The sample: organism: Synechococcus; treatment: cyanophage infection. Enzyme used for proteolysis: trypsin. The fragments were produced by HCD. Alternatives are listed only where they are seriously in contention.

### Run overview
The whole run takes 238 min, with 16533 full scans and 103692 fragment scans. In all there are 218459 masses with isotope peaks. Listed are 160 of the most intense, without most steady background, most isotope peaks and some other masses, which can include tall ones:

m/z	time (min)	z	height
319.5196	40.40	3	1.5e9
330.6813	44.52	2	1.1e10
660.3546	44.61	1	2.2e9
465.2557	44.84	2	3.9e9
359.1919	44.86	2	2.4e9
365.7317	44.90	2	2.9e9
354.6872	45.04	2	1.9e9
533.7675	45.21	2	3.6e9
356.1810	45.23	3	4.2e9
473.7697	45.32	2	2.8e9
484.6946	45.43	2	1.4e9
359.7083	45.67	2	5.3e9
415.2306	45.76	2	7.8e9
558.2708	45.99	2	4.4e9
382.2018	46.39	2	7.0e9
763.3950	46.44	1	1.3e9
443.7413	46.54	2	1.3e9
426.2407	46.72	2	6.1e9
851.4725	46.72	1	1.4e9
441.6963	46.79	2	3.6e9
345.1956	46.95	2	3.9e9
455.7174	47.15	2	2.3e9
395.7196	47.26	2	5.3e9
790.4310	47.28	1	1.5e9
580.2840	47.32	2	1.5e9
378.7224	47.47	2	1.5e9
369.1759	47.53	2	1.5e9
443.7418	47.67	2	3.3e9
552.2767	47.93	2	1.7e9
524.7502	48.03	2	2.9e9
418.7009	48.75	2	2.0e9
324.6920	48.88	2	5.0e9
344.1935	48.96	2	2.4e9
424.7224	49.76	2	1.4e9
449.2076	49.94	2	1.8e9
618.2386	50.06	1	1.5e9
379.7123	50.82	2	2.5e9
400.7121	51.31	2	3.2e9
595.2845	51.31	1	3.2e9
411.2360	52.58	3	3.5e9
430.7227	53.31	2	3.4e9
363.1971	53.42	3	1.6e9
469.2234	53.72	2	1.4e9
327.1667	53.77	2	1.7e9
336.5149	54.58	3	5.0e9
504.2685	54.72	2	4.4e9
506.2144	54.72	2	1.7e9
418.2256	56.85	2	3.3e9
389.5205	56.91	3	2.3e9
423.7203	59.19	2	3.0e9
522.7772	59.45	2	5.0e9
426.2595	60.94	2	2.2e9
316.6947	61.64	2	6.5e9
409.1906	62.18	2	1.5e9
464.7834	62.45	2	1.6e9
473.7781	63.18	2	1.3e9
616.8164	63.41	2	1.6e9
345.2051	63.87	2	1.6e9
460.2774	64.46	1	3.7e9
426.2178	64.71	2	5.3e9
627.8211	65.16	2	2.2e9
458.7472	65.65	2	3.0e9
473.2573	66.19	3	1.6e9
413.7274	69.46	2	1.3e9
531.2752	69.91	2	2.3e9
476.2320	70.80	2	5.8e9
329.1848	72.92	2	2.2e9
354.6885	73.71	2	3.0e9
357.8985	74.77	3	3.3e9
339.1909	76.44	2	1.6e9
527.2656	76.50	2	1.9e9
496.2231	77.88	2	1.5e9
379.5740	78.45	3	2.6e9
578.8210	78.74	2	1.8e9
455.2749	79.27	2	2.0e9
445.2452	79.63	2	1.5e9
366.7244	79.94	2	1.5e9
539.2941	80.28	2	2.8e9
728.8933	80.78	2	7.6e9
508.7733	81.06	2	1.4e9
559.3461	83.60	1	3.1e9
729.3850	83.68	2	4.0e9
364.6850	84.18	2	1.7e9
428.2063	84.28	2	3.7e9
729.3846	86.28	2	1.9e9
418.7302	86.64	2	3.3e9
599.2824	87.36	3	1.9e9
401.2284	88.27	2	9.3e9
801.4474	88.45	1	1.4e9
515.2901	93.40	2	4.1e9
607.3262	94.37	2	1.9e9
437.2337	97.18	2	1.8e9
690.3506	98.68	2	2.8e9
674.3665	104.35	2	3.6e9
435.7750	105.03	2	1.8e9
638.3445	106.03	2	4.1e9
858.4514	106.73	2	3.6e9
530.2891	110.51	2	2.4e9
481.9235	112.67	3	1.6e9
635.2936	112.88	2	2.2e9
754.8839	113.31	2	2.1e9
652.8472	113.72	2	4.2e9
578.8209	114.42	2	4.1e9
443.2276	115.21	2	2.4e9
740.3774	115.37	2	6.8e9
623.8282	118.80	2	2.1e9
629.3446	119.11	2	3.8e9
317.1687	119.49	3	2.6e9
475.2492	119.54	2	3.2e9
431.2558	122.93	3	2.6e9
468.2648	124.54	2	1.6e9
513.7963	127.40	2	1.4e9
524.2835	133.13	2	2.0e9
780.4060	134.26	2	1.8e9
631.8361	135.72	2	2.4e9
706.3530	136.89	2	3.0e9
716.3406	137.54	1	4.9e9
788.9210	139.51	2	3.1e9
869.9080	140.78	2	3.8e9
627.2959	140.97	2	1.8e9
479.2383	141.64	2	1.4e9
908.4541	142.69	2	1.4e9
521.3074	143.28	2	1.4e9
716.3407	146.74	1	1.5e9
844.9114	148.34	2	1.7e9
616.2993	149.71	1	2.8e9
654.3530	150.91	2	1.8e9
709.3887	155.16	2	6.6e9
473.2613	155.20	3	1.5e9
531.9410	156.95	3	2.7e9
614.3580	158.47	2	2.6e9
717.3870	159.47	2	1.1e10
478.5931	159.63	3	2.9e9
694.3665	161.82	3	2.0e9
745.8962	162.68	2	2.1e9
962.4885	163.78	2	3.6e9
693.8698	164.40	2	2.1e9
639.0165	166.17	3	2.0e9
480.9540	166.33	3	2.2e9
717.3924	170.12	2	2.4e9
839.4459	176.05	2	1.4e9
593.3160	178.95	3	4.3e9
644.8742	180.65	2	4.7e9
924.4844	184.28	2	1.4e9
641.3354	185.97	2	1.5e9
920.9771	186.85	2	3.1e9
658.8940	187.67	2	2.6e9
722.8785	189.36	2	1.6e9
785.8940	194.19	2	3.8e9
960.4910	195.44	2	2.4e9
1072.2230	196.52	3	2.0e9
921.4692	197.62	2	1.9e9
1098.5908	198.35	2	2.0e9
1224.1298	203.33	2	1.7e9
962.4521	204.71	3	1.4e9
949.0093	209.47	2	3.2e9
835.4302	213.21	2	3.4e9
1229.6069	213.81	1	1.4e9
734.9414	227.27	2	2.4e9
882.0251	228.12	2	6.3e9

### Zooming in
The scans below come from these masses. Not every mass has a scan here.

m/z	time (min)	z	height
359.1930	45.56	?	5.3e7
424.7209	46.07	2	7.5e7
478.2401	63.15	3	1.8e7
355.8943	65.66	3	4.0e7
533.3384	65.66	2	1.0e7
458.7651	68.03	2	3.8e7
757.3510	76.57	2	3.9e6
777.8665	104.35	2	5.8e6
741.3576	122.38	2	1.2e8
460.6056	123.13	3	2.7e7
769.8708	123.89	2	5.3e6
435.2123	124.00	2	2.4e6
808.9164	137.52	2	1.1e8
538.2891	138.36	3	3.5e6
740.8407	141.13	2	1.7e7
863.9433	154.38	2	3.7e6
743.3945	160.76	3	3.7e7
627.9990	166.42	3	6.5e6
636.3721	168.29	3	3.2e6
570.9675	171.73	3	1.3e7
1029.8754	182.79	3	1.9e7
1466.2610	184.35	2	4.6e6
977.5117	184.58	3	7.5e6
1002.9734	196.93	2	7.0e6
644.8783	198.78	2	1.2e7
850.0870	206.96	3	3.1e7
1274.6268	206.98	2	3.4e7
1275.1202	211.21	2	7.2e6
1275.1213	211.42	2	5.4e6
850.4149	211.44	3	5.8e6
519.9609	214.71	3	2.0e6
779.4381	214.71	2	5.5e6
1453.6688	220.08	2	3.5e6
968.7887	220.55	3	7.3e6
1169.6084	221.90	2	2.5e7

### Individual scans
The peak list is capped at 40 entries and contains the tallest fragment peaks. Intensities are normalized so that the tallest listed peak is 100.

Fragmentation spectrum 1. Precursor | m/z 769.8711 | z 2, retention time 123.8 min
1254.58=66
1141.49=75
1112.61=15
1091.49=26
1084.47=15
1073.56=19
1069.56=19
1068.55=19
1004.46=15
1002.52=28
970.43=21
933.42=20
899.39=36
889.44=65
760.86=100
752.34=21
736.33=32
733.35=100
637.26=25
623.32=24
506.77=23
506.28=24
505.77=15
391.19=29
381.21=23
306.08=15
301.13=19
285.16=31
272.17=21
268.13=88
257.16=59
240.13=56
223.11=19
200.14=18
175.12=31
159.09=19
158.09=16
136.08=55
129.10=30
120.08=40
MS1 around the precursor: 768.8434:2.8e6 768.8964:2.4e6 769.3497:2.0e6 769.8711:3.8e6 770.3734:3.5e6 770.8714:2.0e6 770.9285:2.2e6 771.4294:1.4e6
Leading candidate: unassigned

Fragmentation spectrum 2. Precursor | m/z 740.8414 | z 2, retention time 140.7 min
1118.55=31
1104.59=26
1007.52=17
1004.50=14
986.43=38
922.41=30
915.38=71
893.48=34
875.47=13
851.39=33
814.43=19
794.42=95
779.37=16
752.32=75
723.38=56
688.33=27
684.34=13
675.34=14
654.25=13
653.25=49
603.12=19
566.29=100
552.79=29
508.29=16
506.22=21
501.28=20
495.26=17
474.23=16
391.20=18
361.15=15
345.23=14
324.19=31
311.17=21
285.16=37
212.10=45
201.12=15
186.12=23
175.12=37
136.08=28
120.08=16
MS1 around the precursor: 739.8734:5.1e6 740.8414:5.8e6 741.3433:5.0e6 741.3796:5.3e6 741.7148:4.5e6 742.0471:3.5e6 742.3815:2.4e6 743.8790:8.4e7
Leading candidate: [-17.0265]-QVLGNAYVM[+15.9949]DSER, probability 0.99
Interpreted peaks:
136.08  imm Y
175.12  y(1)
285.16  internal-LGN
324.19  b(3)
391.20  y(3)
495.26  b(5)
506.22  y(4)
566.29  b(6)
653.25  y(5)
688.33  y(6)-CH4SO
752.32  y(6)
851.39  y(7)-CH4SO
915.38  y(7)
986.43  y(8)

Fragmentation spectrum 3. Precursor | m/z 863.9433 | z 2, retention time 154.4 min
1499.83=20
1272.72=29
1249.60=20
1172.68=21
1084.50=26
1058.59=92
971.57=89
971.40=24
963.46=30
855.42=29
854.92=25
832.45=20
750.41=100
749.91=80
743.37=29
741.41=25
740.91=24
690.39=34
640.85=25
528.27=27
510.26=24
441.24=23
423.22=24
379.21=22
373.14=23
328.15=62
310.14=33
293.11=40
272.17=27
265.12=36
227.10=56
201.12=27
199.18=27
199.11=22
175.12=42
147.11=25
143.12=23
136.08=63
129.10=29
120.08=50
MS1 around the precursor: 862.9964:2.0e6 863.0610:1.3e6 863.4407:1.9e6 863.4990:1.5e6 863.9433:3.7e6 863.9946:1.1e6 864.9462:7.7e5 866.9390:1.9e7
Leading candidate: LQHVLM[+15.9949]DLGDLDSVR, probability 0.90
Interpreted peaks:
175.12  y(1)
379.21  b(3)
743.37  y(13)^2+
854.92  precursor-H2O^2+
855.42  precursor-NH3^2+
1249.60  y(11)

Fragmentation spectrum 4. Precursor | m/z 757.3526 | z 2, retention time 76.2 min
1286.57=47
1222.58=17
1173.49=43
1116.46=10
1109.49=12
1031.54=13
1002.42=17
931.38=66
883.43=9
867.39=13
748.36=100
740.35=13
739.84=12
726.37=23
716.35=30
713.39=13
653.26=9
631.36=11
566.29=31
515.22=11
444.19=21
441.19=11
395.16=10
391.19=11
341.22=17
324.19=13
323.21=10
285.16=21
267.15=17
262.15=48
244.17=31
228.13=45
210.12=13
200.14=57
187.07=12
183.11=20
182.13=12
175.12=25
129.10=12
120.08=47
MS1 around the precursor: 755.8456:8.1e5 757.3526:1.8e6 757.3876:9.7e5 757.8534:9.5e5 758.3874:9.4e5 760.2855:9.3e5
Leading candidate: QVLGNAYVM[+31.9898]DSER, probability 0.90
Interpreted peaks:
175.12  y(1)
200.14  a(2)
210.12  b(2)-H2O
228.13  b(2)
285.16  internal-LGN
323.21  b(3)-H2O
324.19  b(3)-NH3
341.22  b(3)
391.19  y(3)
566.29  b(6)-NH3
931.38  y(7)
1002.42  y(8)
1116.46  y(9)
1173.49  y(10)
1286.57  y(11)

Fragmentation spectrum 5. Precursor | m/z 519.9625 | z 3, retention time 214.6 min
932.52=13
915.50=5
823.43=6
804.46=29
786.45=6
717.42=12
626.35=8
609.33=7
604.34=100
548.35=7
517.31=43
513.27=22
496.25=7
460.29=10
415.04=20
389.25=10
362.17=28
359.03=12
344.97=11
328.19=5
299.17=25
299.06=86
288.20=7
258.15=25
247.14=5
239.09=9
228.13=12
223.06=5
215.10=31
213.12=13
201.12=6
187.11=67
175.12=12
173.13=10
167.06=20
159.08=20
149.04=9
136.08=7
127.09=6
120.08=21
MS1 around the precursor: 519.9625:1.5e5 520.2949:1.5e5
Leading candidate: DVLNALQSLSGATLR, probability 0.90
Interpreted peaks:
173.13  internal-SL-CO
175.12  y(1)
187.11  a(2)
201.12  internal-SL
215.10  b(2)
228.13  internal-LN
258.15  internal-LSG
288.20  y(2)
299.17  internal-LNA
328.19  b(3)
389.25  y(3)
460.29  y(4)
496.25  b(5)-NH3
513.27  b(5)
517.31  y(5)
604.34  y(6)
609.33  b(6)-NH3
626.35  b(6)
717.42  y(7)
786.45  y(8)-H2O
804.46  y(8)
823.43  b(8)-H2O
915.50  y(9)-NH3
932.52  y(9)

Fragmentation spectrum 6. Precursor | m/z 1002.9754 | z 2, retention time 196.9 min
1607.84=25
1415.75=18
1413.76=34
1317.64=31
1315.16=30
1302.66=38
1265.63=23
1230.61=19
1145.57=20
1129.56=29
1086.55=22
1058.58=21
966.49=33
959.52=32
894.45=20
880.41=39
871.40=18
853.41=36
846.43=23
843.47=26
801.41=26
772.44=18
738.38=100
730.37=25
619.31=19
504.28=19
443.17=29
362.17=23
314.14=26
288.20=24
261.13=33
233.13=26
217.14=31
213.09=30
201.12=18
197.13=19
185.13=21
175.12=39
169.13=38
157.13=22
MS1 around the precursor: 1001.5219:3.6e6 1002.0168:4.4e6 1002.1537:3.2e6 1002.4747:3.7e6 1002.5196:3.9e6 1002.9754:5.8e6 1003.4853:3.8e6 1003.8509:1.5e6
Leading candidate: GGPYNDVDEVLNLDLSER, probability 0.90
Interpreted peaks:
175.12  y(1)
504.28  y(4)
619.31  y(5)
846.43  y(7)
959.52  y(8)
1058.58  y(9)
1302.66  y(11)

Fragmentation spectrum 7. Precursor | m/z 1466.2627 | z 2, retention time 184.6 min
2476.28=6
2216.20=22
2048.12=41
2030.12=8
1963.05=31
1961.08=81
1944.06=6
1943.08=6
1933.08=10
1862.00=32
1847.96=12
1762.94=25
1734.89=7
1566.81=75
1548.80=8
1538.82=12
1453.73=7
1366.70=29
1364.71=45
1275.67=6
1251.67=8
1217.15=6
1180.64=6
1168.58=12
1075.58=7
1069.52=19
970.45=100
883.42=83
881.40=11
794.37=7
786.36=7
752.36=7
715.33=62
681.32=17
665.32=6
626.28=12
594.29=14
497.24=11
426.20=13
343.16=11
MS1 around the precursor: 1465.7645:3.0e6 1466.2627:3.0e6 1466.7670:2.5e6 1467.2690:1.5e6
Leading candidate: ENVIPLRSEAAADSLPVVVSPAPDNVAEA at M+1, probability 0.90
Interpreted peaks:
343.16  b(3)
426.20  internal-PDNV
497.24  internal-PDNVA
594.29  internal-PAPDNV
626.28  internal-PDNVAE
715.33  y(7)
786.36  y(8)
883.42  y(9)
970.45  y(10)
1069.52  y(11)
1168.58  y(12)
1180.64  b(11)
1251.67  b(12)
1364.71  y(14)
1366.70  b(13)
1453.73  b(14)
1538.82  a(15)
1548.80  b(15)-H2O
1566.81  b(15)
1762.94  b(17)
1862.00  b(18)
1933.08  a(19)
1943.08  b(19)-H2O
1944.06  b(19)-NH3
1961.08  b(19)
2048.12  b(20)
2216.20  b(22)

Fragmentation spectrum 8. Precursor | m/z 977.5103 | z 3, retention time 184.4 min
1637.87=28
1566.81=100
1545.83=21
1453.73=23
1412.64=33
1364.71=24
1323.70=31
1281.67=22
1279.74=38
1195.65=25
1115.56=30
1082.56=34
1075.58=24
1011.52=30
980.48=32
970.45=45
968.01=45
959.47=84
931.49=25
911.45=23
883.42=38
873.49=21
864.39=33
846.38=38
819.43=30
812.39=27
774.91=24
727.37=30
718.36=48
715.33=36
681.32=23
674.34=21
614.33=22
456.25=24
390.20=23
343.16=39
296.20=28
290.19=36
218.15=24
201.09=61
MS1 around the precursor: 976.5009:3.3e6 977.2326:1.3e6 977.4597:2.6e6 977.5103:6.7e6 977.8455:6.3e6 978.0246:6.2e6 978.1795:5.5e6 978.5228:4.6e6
Leading candidate: ENVIPLRSEAAADSLPVVVSPAPDNVAEA, probability 0.90
Interpreted peaks:
201.09  y(2)-H2O
296.20  internal-PVV
343.16  b(3)
456.25  b(4)
715.33  y(7)
718.36  b(14)-H2O^2+
727.37  b(14)^2+
774.91  b(15)-H2O^2+
883.42  y(9)
970.45  y(10)
1364.71  y(14)
1453.73  b(14)
1566.81  b(15)

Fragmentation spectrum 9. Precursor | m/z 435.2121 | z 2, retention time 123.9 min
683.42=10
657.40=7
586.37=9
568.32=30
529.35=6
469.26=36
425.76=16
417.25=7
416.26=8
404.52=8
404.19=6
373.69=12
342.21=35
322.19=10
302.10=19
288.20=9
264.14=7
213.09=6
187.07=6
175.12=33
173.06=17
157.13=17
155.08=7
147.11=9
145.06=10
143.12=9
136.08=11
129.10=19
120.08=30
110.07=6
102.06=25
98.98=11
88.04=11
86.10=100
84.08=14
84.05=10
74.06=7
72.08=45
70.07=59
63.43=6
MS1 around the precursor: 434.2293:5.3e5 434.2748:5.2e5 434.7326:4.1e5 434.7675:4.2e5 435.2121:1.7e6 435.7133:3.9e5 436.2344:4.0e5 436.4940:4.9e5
Leading candidate: DGEVFFR, probability 0.99
Interpreted peaks:
72.08  imm V
84.05  imm E-H2O
88.04  a(1)
102.06  imm E
120.08  imm F
145.06  a(2)
173.06  b(2)
175.12  y(1)
302.10  b(3)
322.19  y(2)
469.26  y(3)
568.32  y(4)

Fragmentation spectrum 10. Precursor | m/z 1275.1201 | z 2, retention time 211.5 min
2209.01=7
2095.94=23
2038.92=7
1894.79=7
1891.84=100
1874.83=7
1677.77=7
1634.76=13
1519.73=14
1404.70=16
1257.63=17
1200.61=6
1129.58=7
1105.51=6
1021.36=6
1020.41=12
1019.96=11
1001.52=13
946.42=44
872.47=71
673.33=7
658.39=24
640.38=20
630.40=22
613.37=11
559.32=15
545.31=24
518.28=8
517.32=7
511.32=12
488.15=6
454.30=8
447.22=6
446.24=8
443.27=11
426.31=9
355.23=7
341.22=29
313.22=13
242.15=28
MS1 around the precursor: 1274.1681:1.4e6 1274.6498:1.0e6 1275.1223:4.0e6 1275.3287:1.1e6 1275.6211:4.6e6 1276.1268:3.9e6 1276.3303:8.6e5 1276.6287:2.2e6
Leading candidate: GLAVLGFPC[+57.0215]N[+0.9840]DFGAQEPGSLEEIK, probability 0.99
Interpreted peaks:
242.15  b(3)
313.22  a(4)
341.22  b(4)
426.31  a(5)
454.30  b(5)
488.15  internal-PC[+57.0215]N[+0.9840]D
511.32  b(6)
518.28  y(4)
630.40  a(7)
640.38  b(7)-H2O
658.39  b(7)
872.47  y(8)
946.42  y(17)^2+
1001.52  y(9)
1019.96  y(18)^2+
1129.58  y(10)
1200.61  y(11)
1257.63  y(12)
1404.70  y(13)
1519.73  y(14)
1634.76  y(15)
1677.77  b(16)
1891.84  y(17)
2038.92  y(18)
2095.94  y(19)
2209.01  y(20)

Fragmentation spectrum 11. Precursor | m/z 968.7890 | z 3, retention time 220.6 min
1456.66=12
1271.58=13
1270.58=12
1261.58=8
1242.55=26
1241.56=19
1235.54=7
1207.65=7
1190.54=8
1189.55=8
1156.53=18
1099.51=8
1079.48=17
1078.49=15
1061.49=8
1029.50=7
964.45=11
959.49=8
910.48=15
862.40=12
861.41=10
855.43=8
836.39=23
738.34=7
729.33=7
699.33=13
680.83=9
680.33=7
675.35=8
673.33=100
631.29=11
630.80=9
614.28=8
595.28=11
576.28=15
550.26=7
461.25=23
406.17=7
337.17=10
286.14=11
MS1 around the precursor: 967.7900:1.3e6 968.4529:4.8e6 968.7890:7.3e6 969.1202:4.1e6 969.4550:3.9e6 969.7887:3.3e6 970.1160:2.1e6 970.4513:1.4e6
Leading candidate: VFQDALGDC[+57.0215]QTVIWNGPM[+15.9949]GVFEFEK at M+1, probability 0.85; or another sequence or form, probability 0.15
Interpreted peaks:
550.26  y(9)^2+
699.33  y(5)
855.43  y(7)
1099.51  y(9)
1156.53  y(10)
1235.54  b(11)
1270.58  y(11)
1271.58  y(11) M+1
1456.66  y(12)

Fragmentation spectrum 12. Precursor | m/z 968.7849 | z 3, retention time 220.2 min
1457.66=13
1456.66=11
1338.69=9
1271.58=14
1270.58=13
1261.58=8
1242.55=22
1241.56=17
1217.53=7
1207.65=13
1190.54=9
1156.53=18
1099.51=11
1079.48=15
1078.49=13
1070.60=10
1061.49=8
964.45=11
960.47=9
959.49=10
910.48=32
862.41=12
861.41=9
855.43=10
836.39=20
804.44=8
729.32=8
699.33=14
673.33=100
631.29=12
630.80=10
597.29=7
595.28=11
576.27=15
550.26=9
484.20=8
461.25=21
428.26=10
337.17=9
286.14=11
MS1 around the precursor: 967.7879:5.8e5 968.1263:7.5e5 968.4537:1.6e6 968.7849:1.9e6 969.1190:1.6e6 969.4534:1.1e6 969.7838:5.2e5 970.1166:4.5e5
Leading candidate: VFQDALGDC[+57.0215]QTVIWNGPM[+15.9949]GVFEFEK at M+1, probability 0.45; or VFQDALGDC[+57.0215]QTVIWN[+0.9840]GPM[+15.9949]GVFEFEK, probability 0.40; or another sequence or form, probability 0.15
The 1 Da shift has two readings: isotope or deamidation.
Interpreted peaks, assuming the first:
550.26  y(9)^2+
699.33  y(5)
855.43  y(7)
1099.51  y(9)
1156.53  y(10)
1217.53  b(11)-H2O
1270.58  y(11)
1271.58  y(11) M+1
1456.66  y(12)
1457.66  y(12) M+1

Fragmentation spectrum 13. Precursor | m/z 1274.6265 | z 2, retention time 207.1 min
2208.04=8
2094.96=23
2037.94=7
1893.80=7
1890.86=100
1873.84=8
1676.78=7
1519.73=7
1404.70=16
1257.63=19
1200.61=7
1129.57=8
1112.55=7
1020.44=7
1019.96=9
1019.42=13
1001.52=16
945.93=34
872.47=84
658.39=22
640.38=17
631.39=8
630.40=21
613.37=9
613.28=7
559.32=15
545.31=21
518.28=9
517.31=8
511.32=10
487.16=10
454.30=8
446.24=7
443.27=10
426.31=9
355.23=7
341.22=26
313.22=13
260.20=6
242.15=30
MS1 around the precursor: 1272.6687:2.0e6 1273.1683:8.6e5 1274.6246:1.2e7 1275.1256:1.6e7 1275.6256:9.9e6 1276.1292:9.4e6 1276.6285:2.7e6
Against scan 10, the neutral mass is about 0.99 Da lighter. Shared peaks include that scan's y(4), y(8), y(9), y(10), y(11), y(12), y(13) and y(14). Shifted by that mass, divided by the ion's charge: scan 10's b(16) to 1676.78, y(17) to 1890.86, y(17)^2+ to 945.93, y(18) to 2037.94, y(19) to 2094.96.
Leading candidate: GLAVLGFPC[+57.0215]NDFGAQEPGSLEEIK, probability 0.99
Interpreted peaks:
242.15  b(3)
260.20  y(2)
313.22  a(4)
341.22  b(4)
426.31  a(5)
454.30  b(5)
487.16  internal-PC[+57.0215]ND
511.32  b(6)
518.28  y(4)
613.28  internal-PGSLEE
630.40  a(7)
640.38  b(7)-H2O
658.39  b(7)
872.47  y(8)
945.93  y(17)^2+
1001.52  y(9)
1112.55  y(10)-NH3
1129.57  y(10)
1200.61  y(11)
1257.63  y(12)
1404.70  y(13)
1519.73  y(14)
1676.78  b(16)
1873.84  y(17)-NH3
1890.86  y(17)
2037.94  y(18)
2094.96  y(19)
2208.04  y(20)

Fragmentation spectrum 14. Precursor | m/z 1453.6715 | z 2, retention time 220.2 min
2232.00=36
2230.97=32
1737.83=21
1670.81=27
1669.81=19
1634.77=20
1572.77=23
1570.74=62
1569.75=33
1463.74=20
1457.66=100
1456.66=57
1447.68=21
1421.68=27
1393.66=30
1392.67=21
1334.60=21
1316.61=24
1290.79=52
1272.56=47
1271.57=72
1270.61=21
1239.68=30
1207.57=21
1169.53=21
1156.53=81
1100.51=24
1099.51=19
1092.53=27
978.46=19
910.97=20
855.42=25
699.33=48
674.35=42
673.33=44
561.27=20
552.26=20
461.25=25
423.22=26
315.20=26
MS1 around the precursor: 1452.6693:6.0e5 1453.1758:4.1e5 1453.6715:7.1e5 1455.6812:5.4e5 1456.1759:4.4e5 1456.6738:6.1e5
Leading candidate: VFQDALGDC[+57.0215]QTVIWN[+0.9840]GPM[+15.9949]GVFEFEK at M+2, probability 0.90
Interpreted peaks:
423.22  y(3)
552.26  y(4)
561.27  b(5)
674.35  b(6)
699.33  y(5)
855.42  y(7)
1092.53  y(10)-CH4SO
1099.51  y(9)
1100.51  y(9) M+1
1156.53  y(10)
1271.57  y(11)
1316.61  b(12)-H2O
1334.60  b(12)
1447.68  b(13)
1457.66  y(12)
1570.74  y(13)
1669.81  y(14)
1670.81  y(14) M+1
2230.97  y(19)

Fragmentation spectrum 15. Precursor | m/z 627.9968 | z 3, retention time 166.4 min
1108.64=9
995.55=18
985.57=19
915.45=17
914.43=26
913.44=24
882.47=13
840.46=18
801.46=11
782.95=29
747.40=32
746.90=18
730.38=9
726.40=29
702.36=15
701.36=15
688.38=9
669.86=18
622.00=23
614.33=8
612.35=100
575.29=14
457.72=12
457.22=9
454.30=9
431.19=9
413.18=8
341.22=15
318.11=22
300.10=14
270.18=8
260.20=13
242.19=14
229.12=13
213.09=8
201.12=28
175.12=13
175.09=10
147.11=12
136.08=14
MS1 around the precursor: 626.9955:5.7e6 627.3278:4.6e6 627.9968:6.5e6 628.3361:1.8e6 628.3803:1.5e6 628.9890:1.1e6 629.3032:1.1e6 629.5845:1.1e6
Leading candidate: W[+15.9949]DIIDPARVPEIASQR, probability 0.40; or another sequence or form, probability 0.60
Interpreted peaks:
175.09  a(1)
175.12  y(1)
201.12  internal-DI-CO
213.09  internal-DP
229.12  internal-DI
300.10  b(2)-H2O
318.11  b(2)
413.18  b(3)-H2O
431.19  b(3)
612.35  y(11)^2+
622.00  precursor-H2O^3+
669.86  y(12)^2+
726.40  y(13)^2+
746.90  b(13)^2+
747.40  b(13)^2+ M+1
782.95  y(14)^2+
840.46  y(15)^2+
882.47  y(8)-NH3

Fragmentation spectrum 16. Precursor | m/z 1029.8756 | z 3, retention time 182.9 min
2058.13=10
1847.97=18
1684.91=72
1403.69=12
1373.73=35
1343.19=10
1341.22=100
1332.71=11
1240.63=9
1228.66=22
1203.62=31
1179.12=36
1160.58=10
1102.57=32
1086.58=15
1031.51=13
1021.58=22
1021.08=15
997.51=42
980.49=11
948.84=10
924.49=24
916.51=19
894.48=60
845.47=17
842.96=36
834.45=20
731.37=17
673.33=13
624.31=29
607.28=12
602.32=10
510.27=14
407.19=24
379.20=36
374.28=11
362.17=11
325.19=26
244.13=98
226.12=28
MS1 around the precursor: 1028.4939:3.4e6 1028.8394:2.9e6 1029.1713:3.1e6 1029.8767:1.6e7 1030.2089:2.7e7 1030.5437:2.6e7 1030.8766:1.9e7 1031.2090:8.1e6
Leading candidate: TAAYPQVGQNPIYPTLGLTGEAGEVADKVK, probability 0.90
Interpreted peaks:
226.12  b(3)-H2O
244.13  b(3)
325.19  internal-PQV
362.17  internal-YPT
374.28  y(3)
379.20  a(4)
407.19  b(4)
510.27  internal-PQVGQ
602.32  y(12)^2+
624.31  internal-PQVGQN
731.37  b(7)
834.45  y(17)-NH3^2+
842.96  y(17)^2+
845.47  y(8)
916.51  y(9)
924.49  y(18)^2+
948.84  y(27)^3+
1086.58  y(21)^2+
1102.57  y(11)
1179.12  y(23)^2+
1203.62  y(12)
1228.66  y(24)^2+
1240.63  b(12)
1341.22  y(26)^2+
1373.73  y(14)
1403.69  b(13)
1684.91  y(17)
1847.97  y(18)
2058.13  y(20)

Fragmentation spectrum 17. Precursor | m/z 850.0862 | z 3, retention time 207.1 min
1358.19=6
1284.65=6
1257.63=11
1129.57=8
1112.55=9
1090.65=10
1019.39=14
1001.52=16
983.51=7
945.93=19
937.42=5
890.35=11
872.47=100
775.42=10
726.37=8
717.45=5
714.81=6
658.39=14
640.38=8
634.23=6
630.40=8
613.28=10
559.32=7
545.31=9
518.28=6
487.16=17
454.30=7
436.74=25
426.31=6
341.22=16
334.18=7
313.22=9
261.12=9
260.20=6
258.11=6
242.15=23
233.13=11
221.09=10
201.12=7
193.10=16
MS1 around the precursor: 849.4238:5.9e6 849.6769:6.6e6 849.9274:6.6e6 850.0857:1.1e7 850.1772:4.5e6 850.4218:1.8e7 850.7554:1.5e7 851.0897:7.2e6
Same neutral mass as scan 13, at another charge and at about the same time. Shared peaks include that scan's b(7), y(2), y(4), y(8), y(9), y(10), y(12) and y(17)^2+.
Leading candidate: GLAVLGFPC[+57.0215]NDFGAQEPGSLEEIK, probability 0.90
Interpreted peaks:
201.12  internal-SL
242.15  b(3)
260.20  y(2)
313.22  a(4)
341.22  b(4)
426.31  a(5)
436.74  y(8)^2+
454.30  b(5)
487.16  internal-PC[+57.0215]ND
518.28  y(4)
613.28  internal-PGSLEE
630.40  a(7)
634.23  internal-PC[+57.0215]NDF
640.38  b(7)-H2O
658.39  b(7)
775.42  y(7)
872.47  y(8)
937.42  y(17)-NH3^2+
945.93  y(17)^2+
983.51  y(9)-H2O
1001.52  y(9)
1112.55  y(10)-NH3
1129.57  y(10)
1257.63  y(12)

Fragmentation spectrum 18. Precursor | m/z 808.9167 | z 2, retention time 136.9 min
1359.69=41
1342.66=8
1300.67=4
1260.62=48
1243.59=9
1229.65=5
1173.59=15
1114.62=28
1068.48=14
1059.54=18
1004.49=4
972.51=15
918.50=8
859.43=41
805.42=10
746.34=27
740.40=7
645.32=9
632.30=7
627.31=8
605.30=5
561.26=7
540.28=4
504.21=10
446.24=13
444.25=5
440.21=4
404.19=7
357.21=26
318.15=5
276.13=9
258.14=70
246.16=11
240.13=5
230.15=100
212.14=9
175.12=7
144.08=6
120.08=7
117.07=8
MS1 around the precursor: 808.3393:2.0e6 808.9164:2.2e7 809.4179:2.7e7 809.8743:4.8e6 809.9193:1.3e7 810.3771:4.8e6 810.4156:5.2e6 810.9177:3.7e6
Leading candidate: [+57.0215]-SIVSNSIINADAEAR, probability 0.70; or another sequence or form, probability 0.30
Interpreted peaks:
117.07  a(1)
175.12  y(1)
230.15  a(2)
240.13  b(2)-H2O
246.16  y(2)
258.14  b(2)
357.21  b(3)
444.25  b(4)
446.24  y(4)
540.28  b(5)-H2O
561.26  y(5)
627.31  b(6)-H2O
632.30  y(6)
645.32  b(6)
740.40  b(7)-H2O
746.34  y(7)
859.43  y(8)
972.51  y(9)
1059.54  y(10)
1173.59  y(11)
1243.59  y(12)-NH3
1260.62  y(12)
1342.66  y(13)-NH3
1359.69  y(13)

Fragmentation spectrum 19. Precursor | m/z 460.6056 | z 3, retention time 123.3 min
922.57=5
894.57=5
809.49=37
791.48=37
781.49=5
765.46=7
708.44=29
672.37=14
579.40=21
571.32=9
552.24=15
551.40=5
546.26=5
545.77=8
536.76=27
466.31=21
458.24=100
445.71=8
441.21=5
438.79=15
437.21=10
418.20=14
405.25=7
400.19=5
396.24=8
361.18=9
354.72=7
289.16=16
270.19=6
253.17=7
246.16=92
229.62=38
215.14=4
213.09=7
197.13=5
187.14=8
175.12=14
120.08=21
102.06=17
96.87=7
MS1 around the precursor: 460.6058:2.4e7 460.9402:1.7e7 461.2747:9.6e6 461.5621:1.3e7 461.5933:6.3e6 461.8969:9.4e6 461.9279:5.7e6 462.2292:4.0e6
Leading candidate: IRPVLETLPDAR, probability 0.99
Interpreted peaks:
102.06  imm E
175.12  y(1)
187.14  internal-TL-CO
197.13  internal-PV
213.09  internal-PD
215.14  internal-TL
229.62  y(4)^2+
246.16  y(2)
253.17  b(2)-NH3
270.19  b(2)
354.72  b(6)^2+
361.18  y(3)
396.24  b(7)-H2O^2+
405.25  b(7)^2+
441.21  y(4)-NH3
458.24  y(4)
466.31  b(4)
551.40  a(5)
571.32  y(5)
579.40  b(5)
672.37  y(6)
708.44  b(6)
781.49  a(7)
791.48  b(7)-H2O
809.49  b(7)
894.57  a(8)
922.57  b(8)

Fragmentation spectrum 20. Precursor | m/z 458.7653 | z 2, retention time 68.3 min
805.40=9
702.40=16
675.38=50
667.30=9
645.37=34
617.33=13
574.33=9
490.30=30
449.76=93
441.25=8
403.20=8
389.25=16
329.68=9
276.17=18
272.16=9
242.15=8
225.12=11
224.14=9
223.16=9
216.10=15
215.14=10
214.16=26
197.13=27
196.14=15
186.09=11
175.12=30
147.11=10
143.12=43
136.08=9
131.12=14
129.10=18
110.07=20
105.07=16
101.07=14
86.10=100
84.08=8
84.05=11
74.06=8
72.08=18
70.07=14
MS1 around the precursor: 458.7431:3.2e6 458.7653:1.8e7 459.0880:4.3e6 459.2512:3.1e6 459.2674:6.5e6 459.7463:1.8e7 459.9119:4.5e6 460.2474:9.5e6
Leading candidate: QLGQTLTR, probability 0.99
Interpreted peaks:
74.06  imm T
84.05  imm Q-NH3
86.10  imm L/I
101.07  a(1)
175.12  y(1)
186.09  internal-GQ
197.13  internal-TL-H2O
214.16  a(2)
215.14  internal-TL
224.14  b(2)-H2O
225.12  b(2)-NH3
242.15  b(2)
276.17  y(2)
329.68  y(6)-NH3^2+
389.25  y(3)
449.76  precursor-H2O^2+
490.30  y(4)
675.38  y(6)

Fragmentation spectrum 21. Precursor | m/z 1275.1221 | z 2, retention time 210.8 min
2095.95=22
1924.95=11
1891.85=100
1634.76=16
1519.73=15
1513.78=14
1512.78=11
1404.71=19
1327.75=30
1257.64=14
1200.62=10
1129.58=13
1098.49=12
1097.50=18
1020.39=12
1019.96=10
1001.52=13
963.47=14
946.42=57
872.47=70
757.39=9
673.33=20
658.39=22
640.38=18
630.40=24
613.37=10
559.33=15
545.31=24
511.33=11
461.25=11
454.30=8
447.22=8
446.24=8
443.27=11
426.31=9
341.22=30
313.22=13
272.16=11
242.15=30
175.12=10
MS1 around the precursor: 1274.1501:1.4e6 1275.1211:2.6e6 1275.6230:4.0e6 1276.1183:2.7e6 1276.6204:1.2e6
Same precursor as scan 10. Recurring here: scan 10's y(12), y(13), y(14), y(15), y(17), y(17)^2+, y(18)^2+ and y(19).
Leading candidate: GLAVLGFPC[+57.0215]N[+0.9840]DFGAQEPGSLEEIK, probability 0.99
Interpreted peaks:
242.15  b(3)
313.22  a(4)
341.22  b(4)
426.31  a(5)
454.30  b(5)
511.33  b(6)
630.40  a(7)
640.38  b(7)-H2O
658.39  b(7)
872.47  y(8)
946.42  y(17)^2+
1001.52  y(9)
1019.96  y(18)^2+
1129.58  y(10)
1200.62  y(11)
1257.64  y(12)
1404.71  y(13)
1519.73  y(14)
1634.76  y(15)
1891.85  y(17)
2095.95  y(19)

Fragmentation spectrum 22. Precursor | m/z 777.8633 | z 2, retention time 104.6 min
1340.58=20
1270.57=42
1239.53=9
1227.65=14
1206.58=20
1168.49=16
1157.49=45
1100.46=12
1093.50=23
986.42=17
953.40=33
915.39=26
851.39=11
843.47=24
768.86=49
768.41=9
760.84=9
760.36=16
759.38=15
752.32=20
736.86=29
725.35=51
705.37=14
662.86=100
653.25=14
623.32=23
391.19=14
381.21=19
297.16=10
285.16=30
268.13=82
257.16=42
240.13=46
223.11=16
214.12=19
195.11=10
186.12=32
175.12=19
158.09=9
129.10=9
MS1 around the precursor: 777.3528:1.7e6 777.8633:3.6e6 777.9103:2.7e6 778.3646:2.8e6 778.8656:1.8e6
Leading candidate: unidentified

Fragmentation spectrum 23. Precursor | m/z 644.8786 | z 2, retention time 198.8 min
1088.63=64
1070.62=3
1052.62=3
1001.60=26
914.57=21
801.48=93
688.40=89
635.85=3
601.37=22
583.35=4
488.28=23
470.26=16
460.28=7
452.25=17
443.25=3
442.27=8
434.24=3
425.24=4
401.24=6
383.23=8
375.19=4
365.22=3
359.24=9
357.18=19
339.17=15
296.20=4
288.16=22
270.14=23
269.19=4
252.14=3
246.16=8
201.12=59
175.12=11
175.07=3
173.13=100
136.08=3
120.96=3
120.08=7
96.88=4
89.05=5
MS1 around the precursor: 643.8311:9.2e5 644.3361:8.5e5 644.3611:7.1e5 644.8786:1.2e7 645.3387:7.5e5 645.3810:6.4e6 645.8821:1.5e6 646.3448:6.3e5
Leading candidate: SLSSLLSLEIAR, probability 0.99
Interpreted peaks:
173.13  a(2)
175.07  internal-SS
175.12  y(1)
201.12  b(2)
246.16  y(2)
270.14  b(3)-H2O
288.16  b(3)
357.18  b(4)-H2O
359.24  y(3)
375.19  b(4)
401.24  y(7)^2+
443.25  internal-LSLE
470.26  b(5)-H2O
583.35  b(6)-H2O
914.57  y(8)
1001.60  y(9)
1070.62  y(10)-H2O
1088.63  y(10)

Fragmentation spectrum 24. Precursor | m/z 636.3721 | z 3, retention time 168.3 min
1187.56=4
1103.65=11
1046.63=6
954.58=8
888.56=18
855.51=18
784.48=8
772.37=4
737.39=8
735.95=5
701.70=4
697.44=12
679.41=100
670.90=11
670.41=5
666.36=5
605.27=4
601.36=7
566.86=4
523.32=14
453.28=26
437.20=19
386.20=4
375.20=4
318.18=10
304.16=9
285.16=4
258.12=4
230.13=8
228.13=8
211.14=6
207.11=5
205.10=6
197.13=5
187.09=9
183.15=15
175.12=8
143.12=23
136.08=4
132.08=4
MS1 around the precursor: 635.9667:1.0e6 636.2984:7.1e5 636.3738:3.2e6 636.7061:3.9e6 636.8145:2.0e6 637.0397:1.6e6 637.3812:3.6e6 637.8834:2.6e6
Leading candidate: [-17.0265]-QLDPLPQLQPLRPRPR, probability 0.90
Interpreted peaks:
175.12  y(1)
197.13  a(2)
207.11  b(2)-H2O
437.20  b(4)
523.32  y(13)^3+
566.86  y(9)^2+
670.90  y(11)-NH3^2+
679.41  y(11)^2+
735.95  y(12)^2+
784.48  y(13)^2+
Likely also present: GFIVGTPLALQR (2+), giving b(2) 205.10, b(3) 318.18, y(6) 697.44, y(8) 855.51, y(9) 954.58

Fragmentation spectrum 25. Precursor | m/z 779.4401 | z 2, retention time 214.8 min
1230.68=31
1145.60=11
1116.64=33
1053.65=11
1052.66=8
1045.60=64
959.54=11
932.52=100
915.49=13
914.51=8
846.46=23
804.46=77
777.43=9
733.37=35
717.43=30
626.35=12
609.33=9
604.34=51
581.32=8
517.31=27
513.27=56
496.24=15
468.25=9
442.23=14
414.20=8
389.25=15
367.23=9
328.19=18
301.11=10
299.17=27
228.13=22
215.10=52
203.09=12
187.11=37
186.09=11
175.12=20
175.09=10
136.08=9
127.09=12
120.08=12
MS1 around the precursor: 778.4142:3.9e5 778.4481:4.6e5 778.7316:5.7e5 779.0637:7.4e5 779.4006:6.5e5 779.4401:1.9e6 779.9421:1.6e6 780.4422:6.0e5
Same neutral mass as scan 5, in a different charge state and at about the same time. Recurring here: scan 5's b(6), y(1), y(3), y(5), y(6), y(7), y(8) and y(9).
Leading candidate: DVLNALQSLSGATLR, probability 0.90
Interpreted peaks:
175.12  y(1)
186.09  internal-NA
187.11  a(2)
215.10  b(2)
228.13  internal-LN
299.17  internal-LNA
328.19  b(3)
389.25  y(3)
442.23  b(4)
496.24  b(5)-NH3
513.27  b(5)
517.31  y(5)
604.34  y(6)
609.33  b(6)-NH3
626.35  b(6)
717.43  y(7)
804.46  y(8)
914.51  y(9)-H2O
915.49  y(9)-NH3
932.52  y(9)
1045.60  y(10)
1116.64  y(11)
1230.68  y(12)

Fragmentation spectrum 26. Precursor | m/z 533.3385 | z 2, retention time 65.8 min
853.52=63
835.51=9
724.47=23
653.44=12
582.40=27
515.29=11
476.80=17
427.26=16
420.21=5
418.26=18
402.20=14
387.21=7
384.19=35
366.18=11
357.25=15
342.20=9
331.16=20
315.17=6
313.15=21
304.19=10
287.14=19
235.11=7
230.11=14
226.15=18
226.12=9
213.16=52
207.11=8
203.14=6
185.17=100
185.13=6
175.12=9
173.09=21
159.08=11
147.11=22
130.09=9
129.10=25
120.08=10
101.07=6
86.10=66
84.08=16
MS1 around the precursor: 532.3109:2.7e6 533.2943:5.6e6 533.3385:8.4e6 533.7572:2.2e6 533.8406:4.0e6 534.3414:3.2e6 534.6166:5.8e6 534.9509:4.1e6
Leading candidate: LVEAAPKPIK, probability 0.99
Interpreted peaks:
84.08  imm K-NH3
86.10  imm L/I
129.10  y(1)-H2O
130.09  y(1)-NH3
147.11  y(1)
185.17  a(2)
213.16  b(2)
226.15  internal-PK
342.20  b(3)
357.25  y(3)
418.26  y(8)-H2O^2+
427.26  y(8)^2+
476.80  y(9)^2+
582.40  y(5)
653.44  y(6)
724.47  y(7)
835.51  y(8)-H2O
853.52  y(8)

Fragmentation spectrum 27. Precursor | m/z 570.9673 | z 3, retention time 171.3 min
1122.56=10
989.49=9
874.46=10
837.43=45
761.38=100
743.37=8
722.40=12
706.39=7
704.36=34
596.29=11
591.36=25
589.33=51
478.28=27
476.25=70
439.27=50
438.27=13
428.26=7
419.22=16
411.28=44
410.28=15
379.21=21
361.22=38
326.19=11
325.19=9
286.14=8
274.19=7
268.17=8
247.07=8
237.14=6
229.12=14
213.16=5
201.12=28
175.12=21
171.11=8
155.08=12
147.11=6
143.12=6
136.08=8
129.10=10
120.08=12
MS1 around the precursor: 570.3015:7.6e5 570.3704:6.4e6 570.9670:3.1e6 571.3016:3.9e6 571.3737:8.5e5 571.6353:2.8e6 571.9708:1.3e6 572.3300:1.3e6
Leading candidate: LQHVLMDLGDLDSVR, probability 0.99
Interpreted peaks:
143.12  internal-LG-CO
171.11  internal-LG
175.12  y(1)
201.12  internal-DL-CO
213.16  internal-VL
229.12  internal-DL
237.14  internal-HV
247.07  internal-MD
274.19  y(2)
286.14  internal-DLG
361.22  y(3)
379.21  b(3)
419.22  b(7)^2+
476.25  y(4)
478.28  b(4)
589.33  y(5)
591.36  b(5)
704.36  y(6)
722.40  b(6)
743.37  y(7)-H2O
761.38  y(7)
837.43  b(7)
874.46  y(8)
989.49  y(9)
1122.56  b(10)

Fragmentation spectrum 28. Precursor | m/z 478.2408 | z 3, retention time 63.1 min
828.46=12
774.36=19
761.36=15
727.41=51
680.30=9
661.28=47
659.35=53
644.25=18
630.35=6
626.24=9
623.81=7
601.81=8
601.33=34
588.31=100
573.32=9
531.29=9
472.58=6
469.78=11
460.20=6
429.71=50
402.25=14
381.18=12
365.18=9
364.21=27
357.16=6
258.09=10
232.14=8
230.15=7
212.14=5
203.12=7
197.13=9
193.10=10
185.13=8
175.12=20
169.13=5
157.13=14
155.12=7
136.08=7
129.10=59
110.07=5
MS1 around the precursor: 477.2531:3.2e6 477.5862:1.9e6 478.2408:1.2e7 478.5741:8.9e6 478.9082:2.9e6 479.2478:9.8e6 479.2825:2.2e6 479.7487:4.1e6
Leading candidate: KESDSNLAGENIR, probability 0.99
Interpreted peaks:
157.13  internal-LA-CO
175.12  y(1)
185.13  internal-LA
230.15  a(2)
402.25  y(3)
531.29  y(4)
588.31  y(5)
644.25  b(6)-NH3
659.35  y(6)
661.28  b(6)
774.36  b(7)

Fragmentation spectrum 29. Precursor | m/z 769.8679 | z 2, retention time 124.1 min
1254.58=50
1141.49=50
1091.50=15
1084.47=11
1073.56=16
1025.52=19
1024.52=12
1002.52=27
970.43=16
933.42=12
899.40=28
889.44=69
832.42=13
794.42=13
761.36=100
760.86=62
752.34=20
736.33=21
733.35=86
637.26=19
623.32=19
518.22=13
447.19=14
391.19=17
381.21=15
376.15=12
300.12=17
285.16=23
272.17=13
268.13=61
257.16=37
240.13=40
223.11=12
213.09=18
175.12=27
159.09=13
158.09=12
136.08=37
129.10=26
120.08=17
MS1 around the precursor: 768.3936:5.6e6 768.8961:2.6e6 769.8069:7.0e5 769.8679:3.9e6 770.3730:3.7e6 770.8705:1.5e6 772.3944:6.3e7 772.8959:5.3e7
Leading candidate: no reliable match

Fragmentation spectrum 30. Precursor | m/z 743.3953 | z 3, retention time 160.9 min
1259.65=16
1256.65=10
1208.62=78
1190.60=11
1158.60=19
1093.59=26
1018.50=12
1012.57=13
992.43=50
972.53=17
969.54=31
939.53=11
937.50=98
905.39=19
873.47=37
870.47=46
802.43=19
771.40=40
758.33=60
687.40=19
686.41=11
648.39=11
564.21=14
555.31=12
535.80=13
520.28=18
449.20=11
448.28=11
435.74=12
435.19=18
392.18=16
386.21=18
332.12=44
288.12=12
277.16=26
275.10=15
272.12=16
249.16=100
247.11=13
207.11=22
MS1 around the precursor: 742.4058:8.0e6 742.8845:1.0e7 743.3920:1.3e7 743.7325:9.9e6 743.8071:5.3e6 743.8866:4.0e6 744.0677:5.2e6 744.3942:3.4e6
Leading candidate: RDVLATDVVTGEVADQGLIEK, probability 0.90
Interpreted peaks:
288.12  internal-ATD
435.74  b(8)^2+
535.80  b(10)^2+
687.40  y(6)
771.40  b(7)
802.43  y(7)
870.47  b(8)
873.47  y(8)
969.54  b(9)
972.53  y(9)
1158.60  y(11)
1256.65  b(12)
1259.65  y(12)

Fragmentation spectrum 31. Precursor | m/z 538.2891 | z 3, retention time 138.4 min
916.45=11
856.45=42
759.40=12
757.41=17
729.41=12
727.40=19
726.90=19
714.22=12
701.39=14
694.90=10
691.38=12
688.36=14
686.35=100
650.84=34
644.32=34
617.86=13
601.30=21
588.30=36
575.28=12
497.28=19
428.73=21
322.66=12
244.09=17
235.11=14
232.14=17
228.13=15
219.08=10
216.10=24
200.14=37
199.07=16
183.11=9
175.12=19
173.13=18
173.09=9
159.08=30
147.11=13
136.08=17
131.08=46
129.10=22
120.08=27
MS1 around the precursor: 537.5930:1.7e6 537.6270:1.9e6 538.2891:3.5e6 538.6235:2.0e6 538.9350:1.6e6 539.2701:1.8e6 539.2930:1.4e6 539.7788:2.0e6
Leading candidate: RVPSGM[+15.9949]LPALDLDGR, probability 0.99
Interpreted peaks:
175.12  y(1)
232.14  y(2)
322.66  b(6)^2+
428.73  y(8)^2+
497.28  b(5)
575.28  y(5)
644.32  b(6)
688.36  y(6)
729.41  a(7)
757.41  b(7)
759.40  y(7)
856.45  y(8)

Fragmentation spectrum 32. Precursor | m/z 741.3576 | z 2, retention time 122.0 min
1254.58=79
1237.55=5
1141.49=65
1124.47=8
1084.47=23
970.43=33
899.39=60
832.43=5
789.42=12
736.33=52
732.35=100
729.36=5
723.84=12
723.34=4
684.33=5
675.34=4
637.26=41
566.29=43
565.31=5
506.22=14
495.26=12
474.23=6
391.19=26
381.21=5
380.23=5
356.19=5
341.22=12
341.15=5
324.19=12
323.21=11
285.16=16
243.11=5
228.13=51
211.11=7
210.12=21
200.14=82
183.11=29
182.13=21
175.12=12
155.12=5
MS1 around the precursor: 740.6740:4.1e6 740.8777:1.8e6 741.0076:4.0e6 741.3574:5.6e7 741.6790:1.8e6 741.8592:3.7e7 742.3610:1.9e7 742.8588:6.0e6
Compared with scan 4, this peptide measures about 31.99 Da lighter. The peaks in common include scan 4's b(2), b(3), y(1) and y(3). Moved by the same mass: scan 4's y(7) to 899.39, y(8) to 970.43, y(9) to 1084.47, y(10) to 1141.49, y(11) to 1254.58.
Leading candidate: QVLGNAYVMDSER, probability 0.99
Interpreted peaks:
175.12  y(1)
200.14  a(2)
210.12  b(2)-H2O
211.11  b(2)-NH3
228.13  b(2)
243.11  internal-GNA
285.16  internal-LGN
323.21  b(3)-H2O
324.19  b(3)-NH3
341.22  b(3)
356.19  internal-LGNA
380.23  b(4)-H2O
381.21  b(4)-NH3
391.19  y(3)
495.26  b(5)-NH3
506.22  y(4)
565.31  b(6)-H2O
566.29  b(6)-NH3
637.26  y(5)
729.36  b(7)-NH3
732.35  precursor-H2O^2+
736.33  y(6)
899.39  y(7)
970.43  y(8)
1084.47  y(9)
1124.47  y(10)-NH3
1141.49  y(10)
1237.55  y(11)-NH3
1254.58  y(11)

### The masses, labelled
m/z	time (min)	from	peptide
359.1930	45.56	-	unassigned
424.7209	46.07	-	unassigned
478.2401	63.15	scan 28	KESDSNLAGENIR
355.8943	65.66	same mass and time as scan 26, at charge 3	LVEAAPKPIK
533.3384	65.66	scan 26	LVEAAPKPIK
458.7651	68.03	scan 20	QLGQTLTR
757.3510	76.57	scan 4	QVLGNAYVM[+31.9898]DSER
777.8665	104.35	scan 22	unassigned
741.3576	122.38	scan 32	QVLGNAYVMDSER
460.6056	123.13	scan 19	IRPVLETLPDAR
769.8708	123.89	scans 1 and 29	unassigned
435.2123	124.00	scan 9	DGEVFFR
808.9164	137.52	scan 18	[+57.0215]-SIVSNSIINADAEAR (uncertain)
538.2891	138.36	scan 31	RVPSGM[+15.9949]LPALDLDGR
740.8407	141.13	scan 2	[-17.0265]-QVLGNAYVM[+15.9949]DSER
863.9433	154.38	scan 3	LQHVLM[+15.9949]DLGDLDSVR
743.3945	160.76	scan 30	RDVLATDVVTGEVADQGLIEK
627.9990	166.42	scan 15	W[+15.9949]DIIDPARVPEIASQR (only a guess)
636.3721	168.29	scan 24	[-17.0265]-QLDPLPQLQPLRPRPR
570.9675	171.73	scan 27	LQHVLMDLGDLDSVR
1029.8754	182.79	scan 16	TAAYPQVGQNPIYPTLGLTGEAGEVADKVK
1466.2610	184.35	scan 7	ENVIPLRSEAAADSLPVVVSPAPDNVAEA at M+1
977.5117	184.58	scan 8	ENVIPLRSEAAADSLPVVVSPAPDNVAEA
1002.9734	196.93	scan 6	GGPYNDVDEVLNLDLSER
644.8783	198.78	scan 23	SLSSLLSLEIAR
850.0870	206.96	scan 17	GLAVLGFPC[+57.0215]NDFGAQEPGSLEEIK
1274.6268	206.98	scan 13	GLAVLGFPC[+57.0215]NDFGAQEPGSLEEIK
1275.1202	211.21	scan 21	GLAVLGFPC[+57.0215]N[+0.9840]DFGAQEPGSLEEIK
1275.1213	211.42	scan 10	GLAVLGFPC[+57.0215]N[+0.9840]DFGAQEPGSLEEIK
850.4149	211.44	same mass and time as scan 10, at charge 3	GLAVLGFPC[+57.0215]N[+0.9840]DFGAQEPGSLEEIK
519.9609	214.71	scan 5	DVLNALQSLSGATLR
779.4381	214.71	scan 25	DVLNALQSLSGATLR
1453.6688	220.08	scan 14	VFQDALGDC[+57.0215]QTVIWN[+0.9840]GPM[+15.9949]GVFEFEK at M+2
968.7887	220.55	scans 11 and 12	VFQDALGDC[+57.0215]QTVIWNGPM[+15.9949]GVFEFEK at M+1
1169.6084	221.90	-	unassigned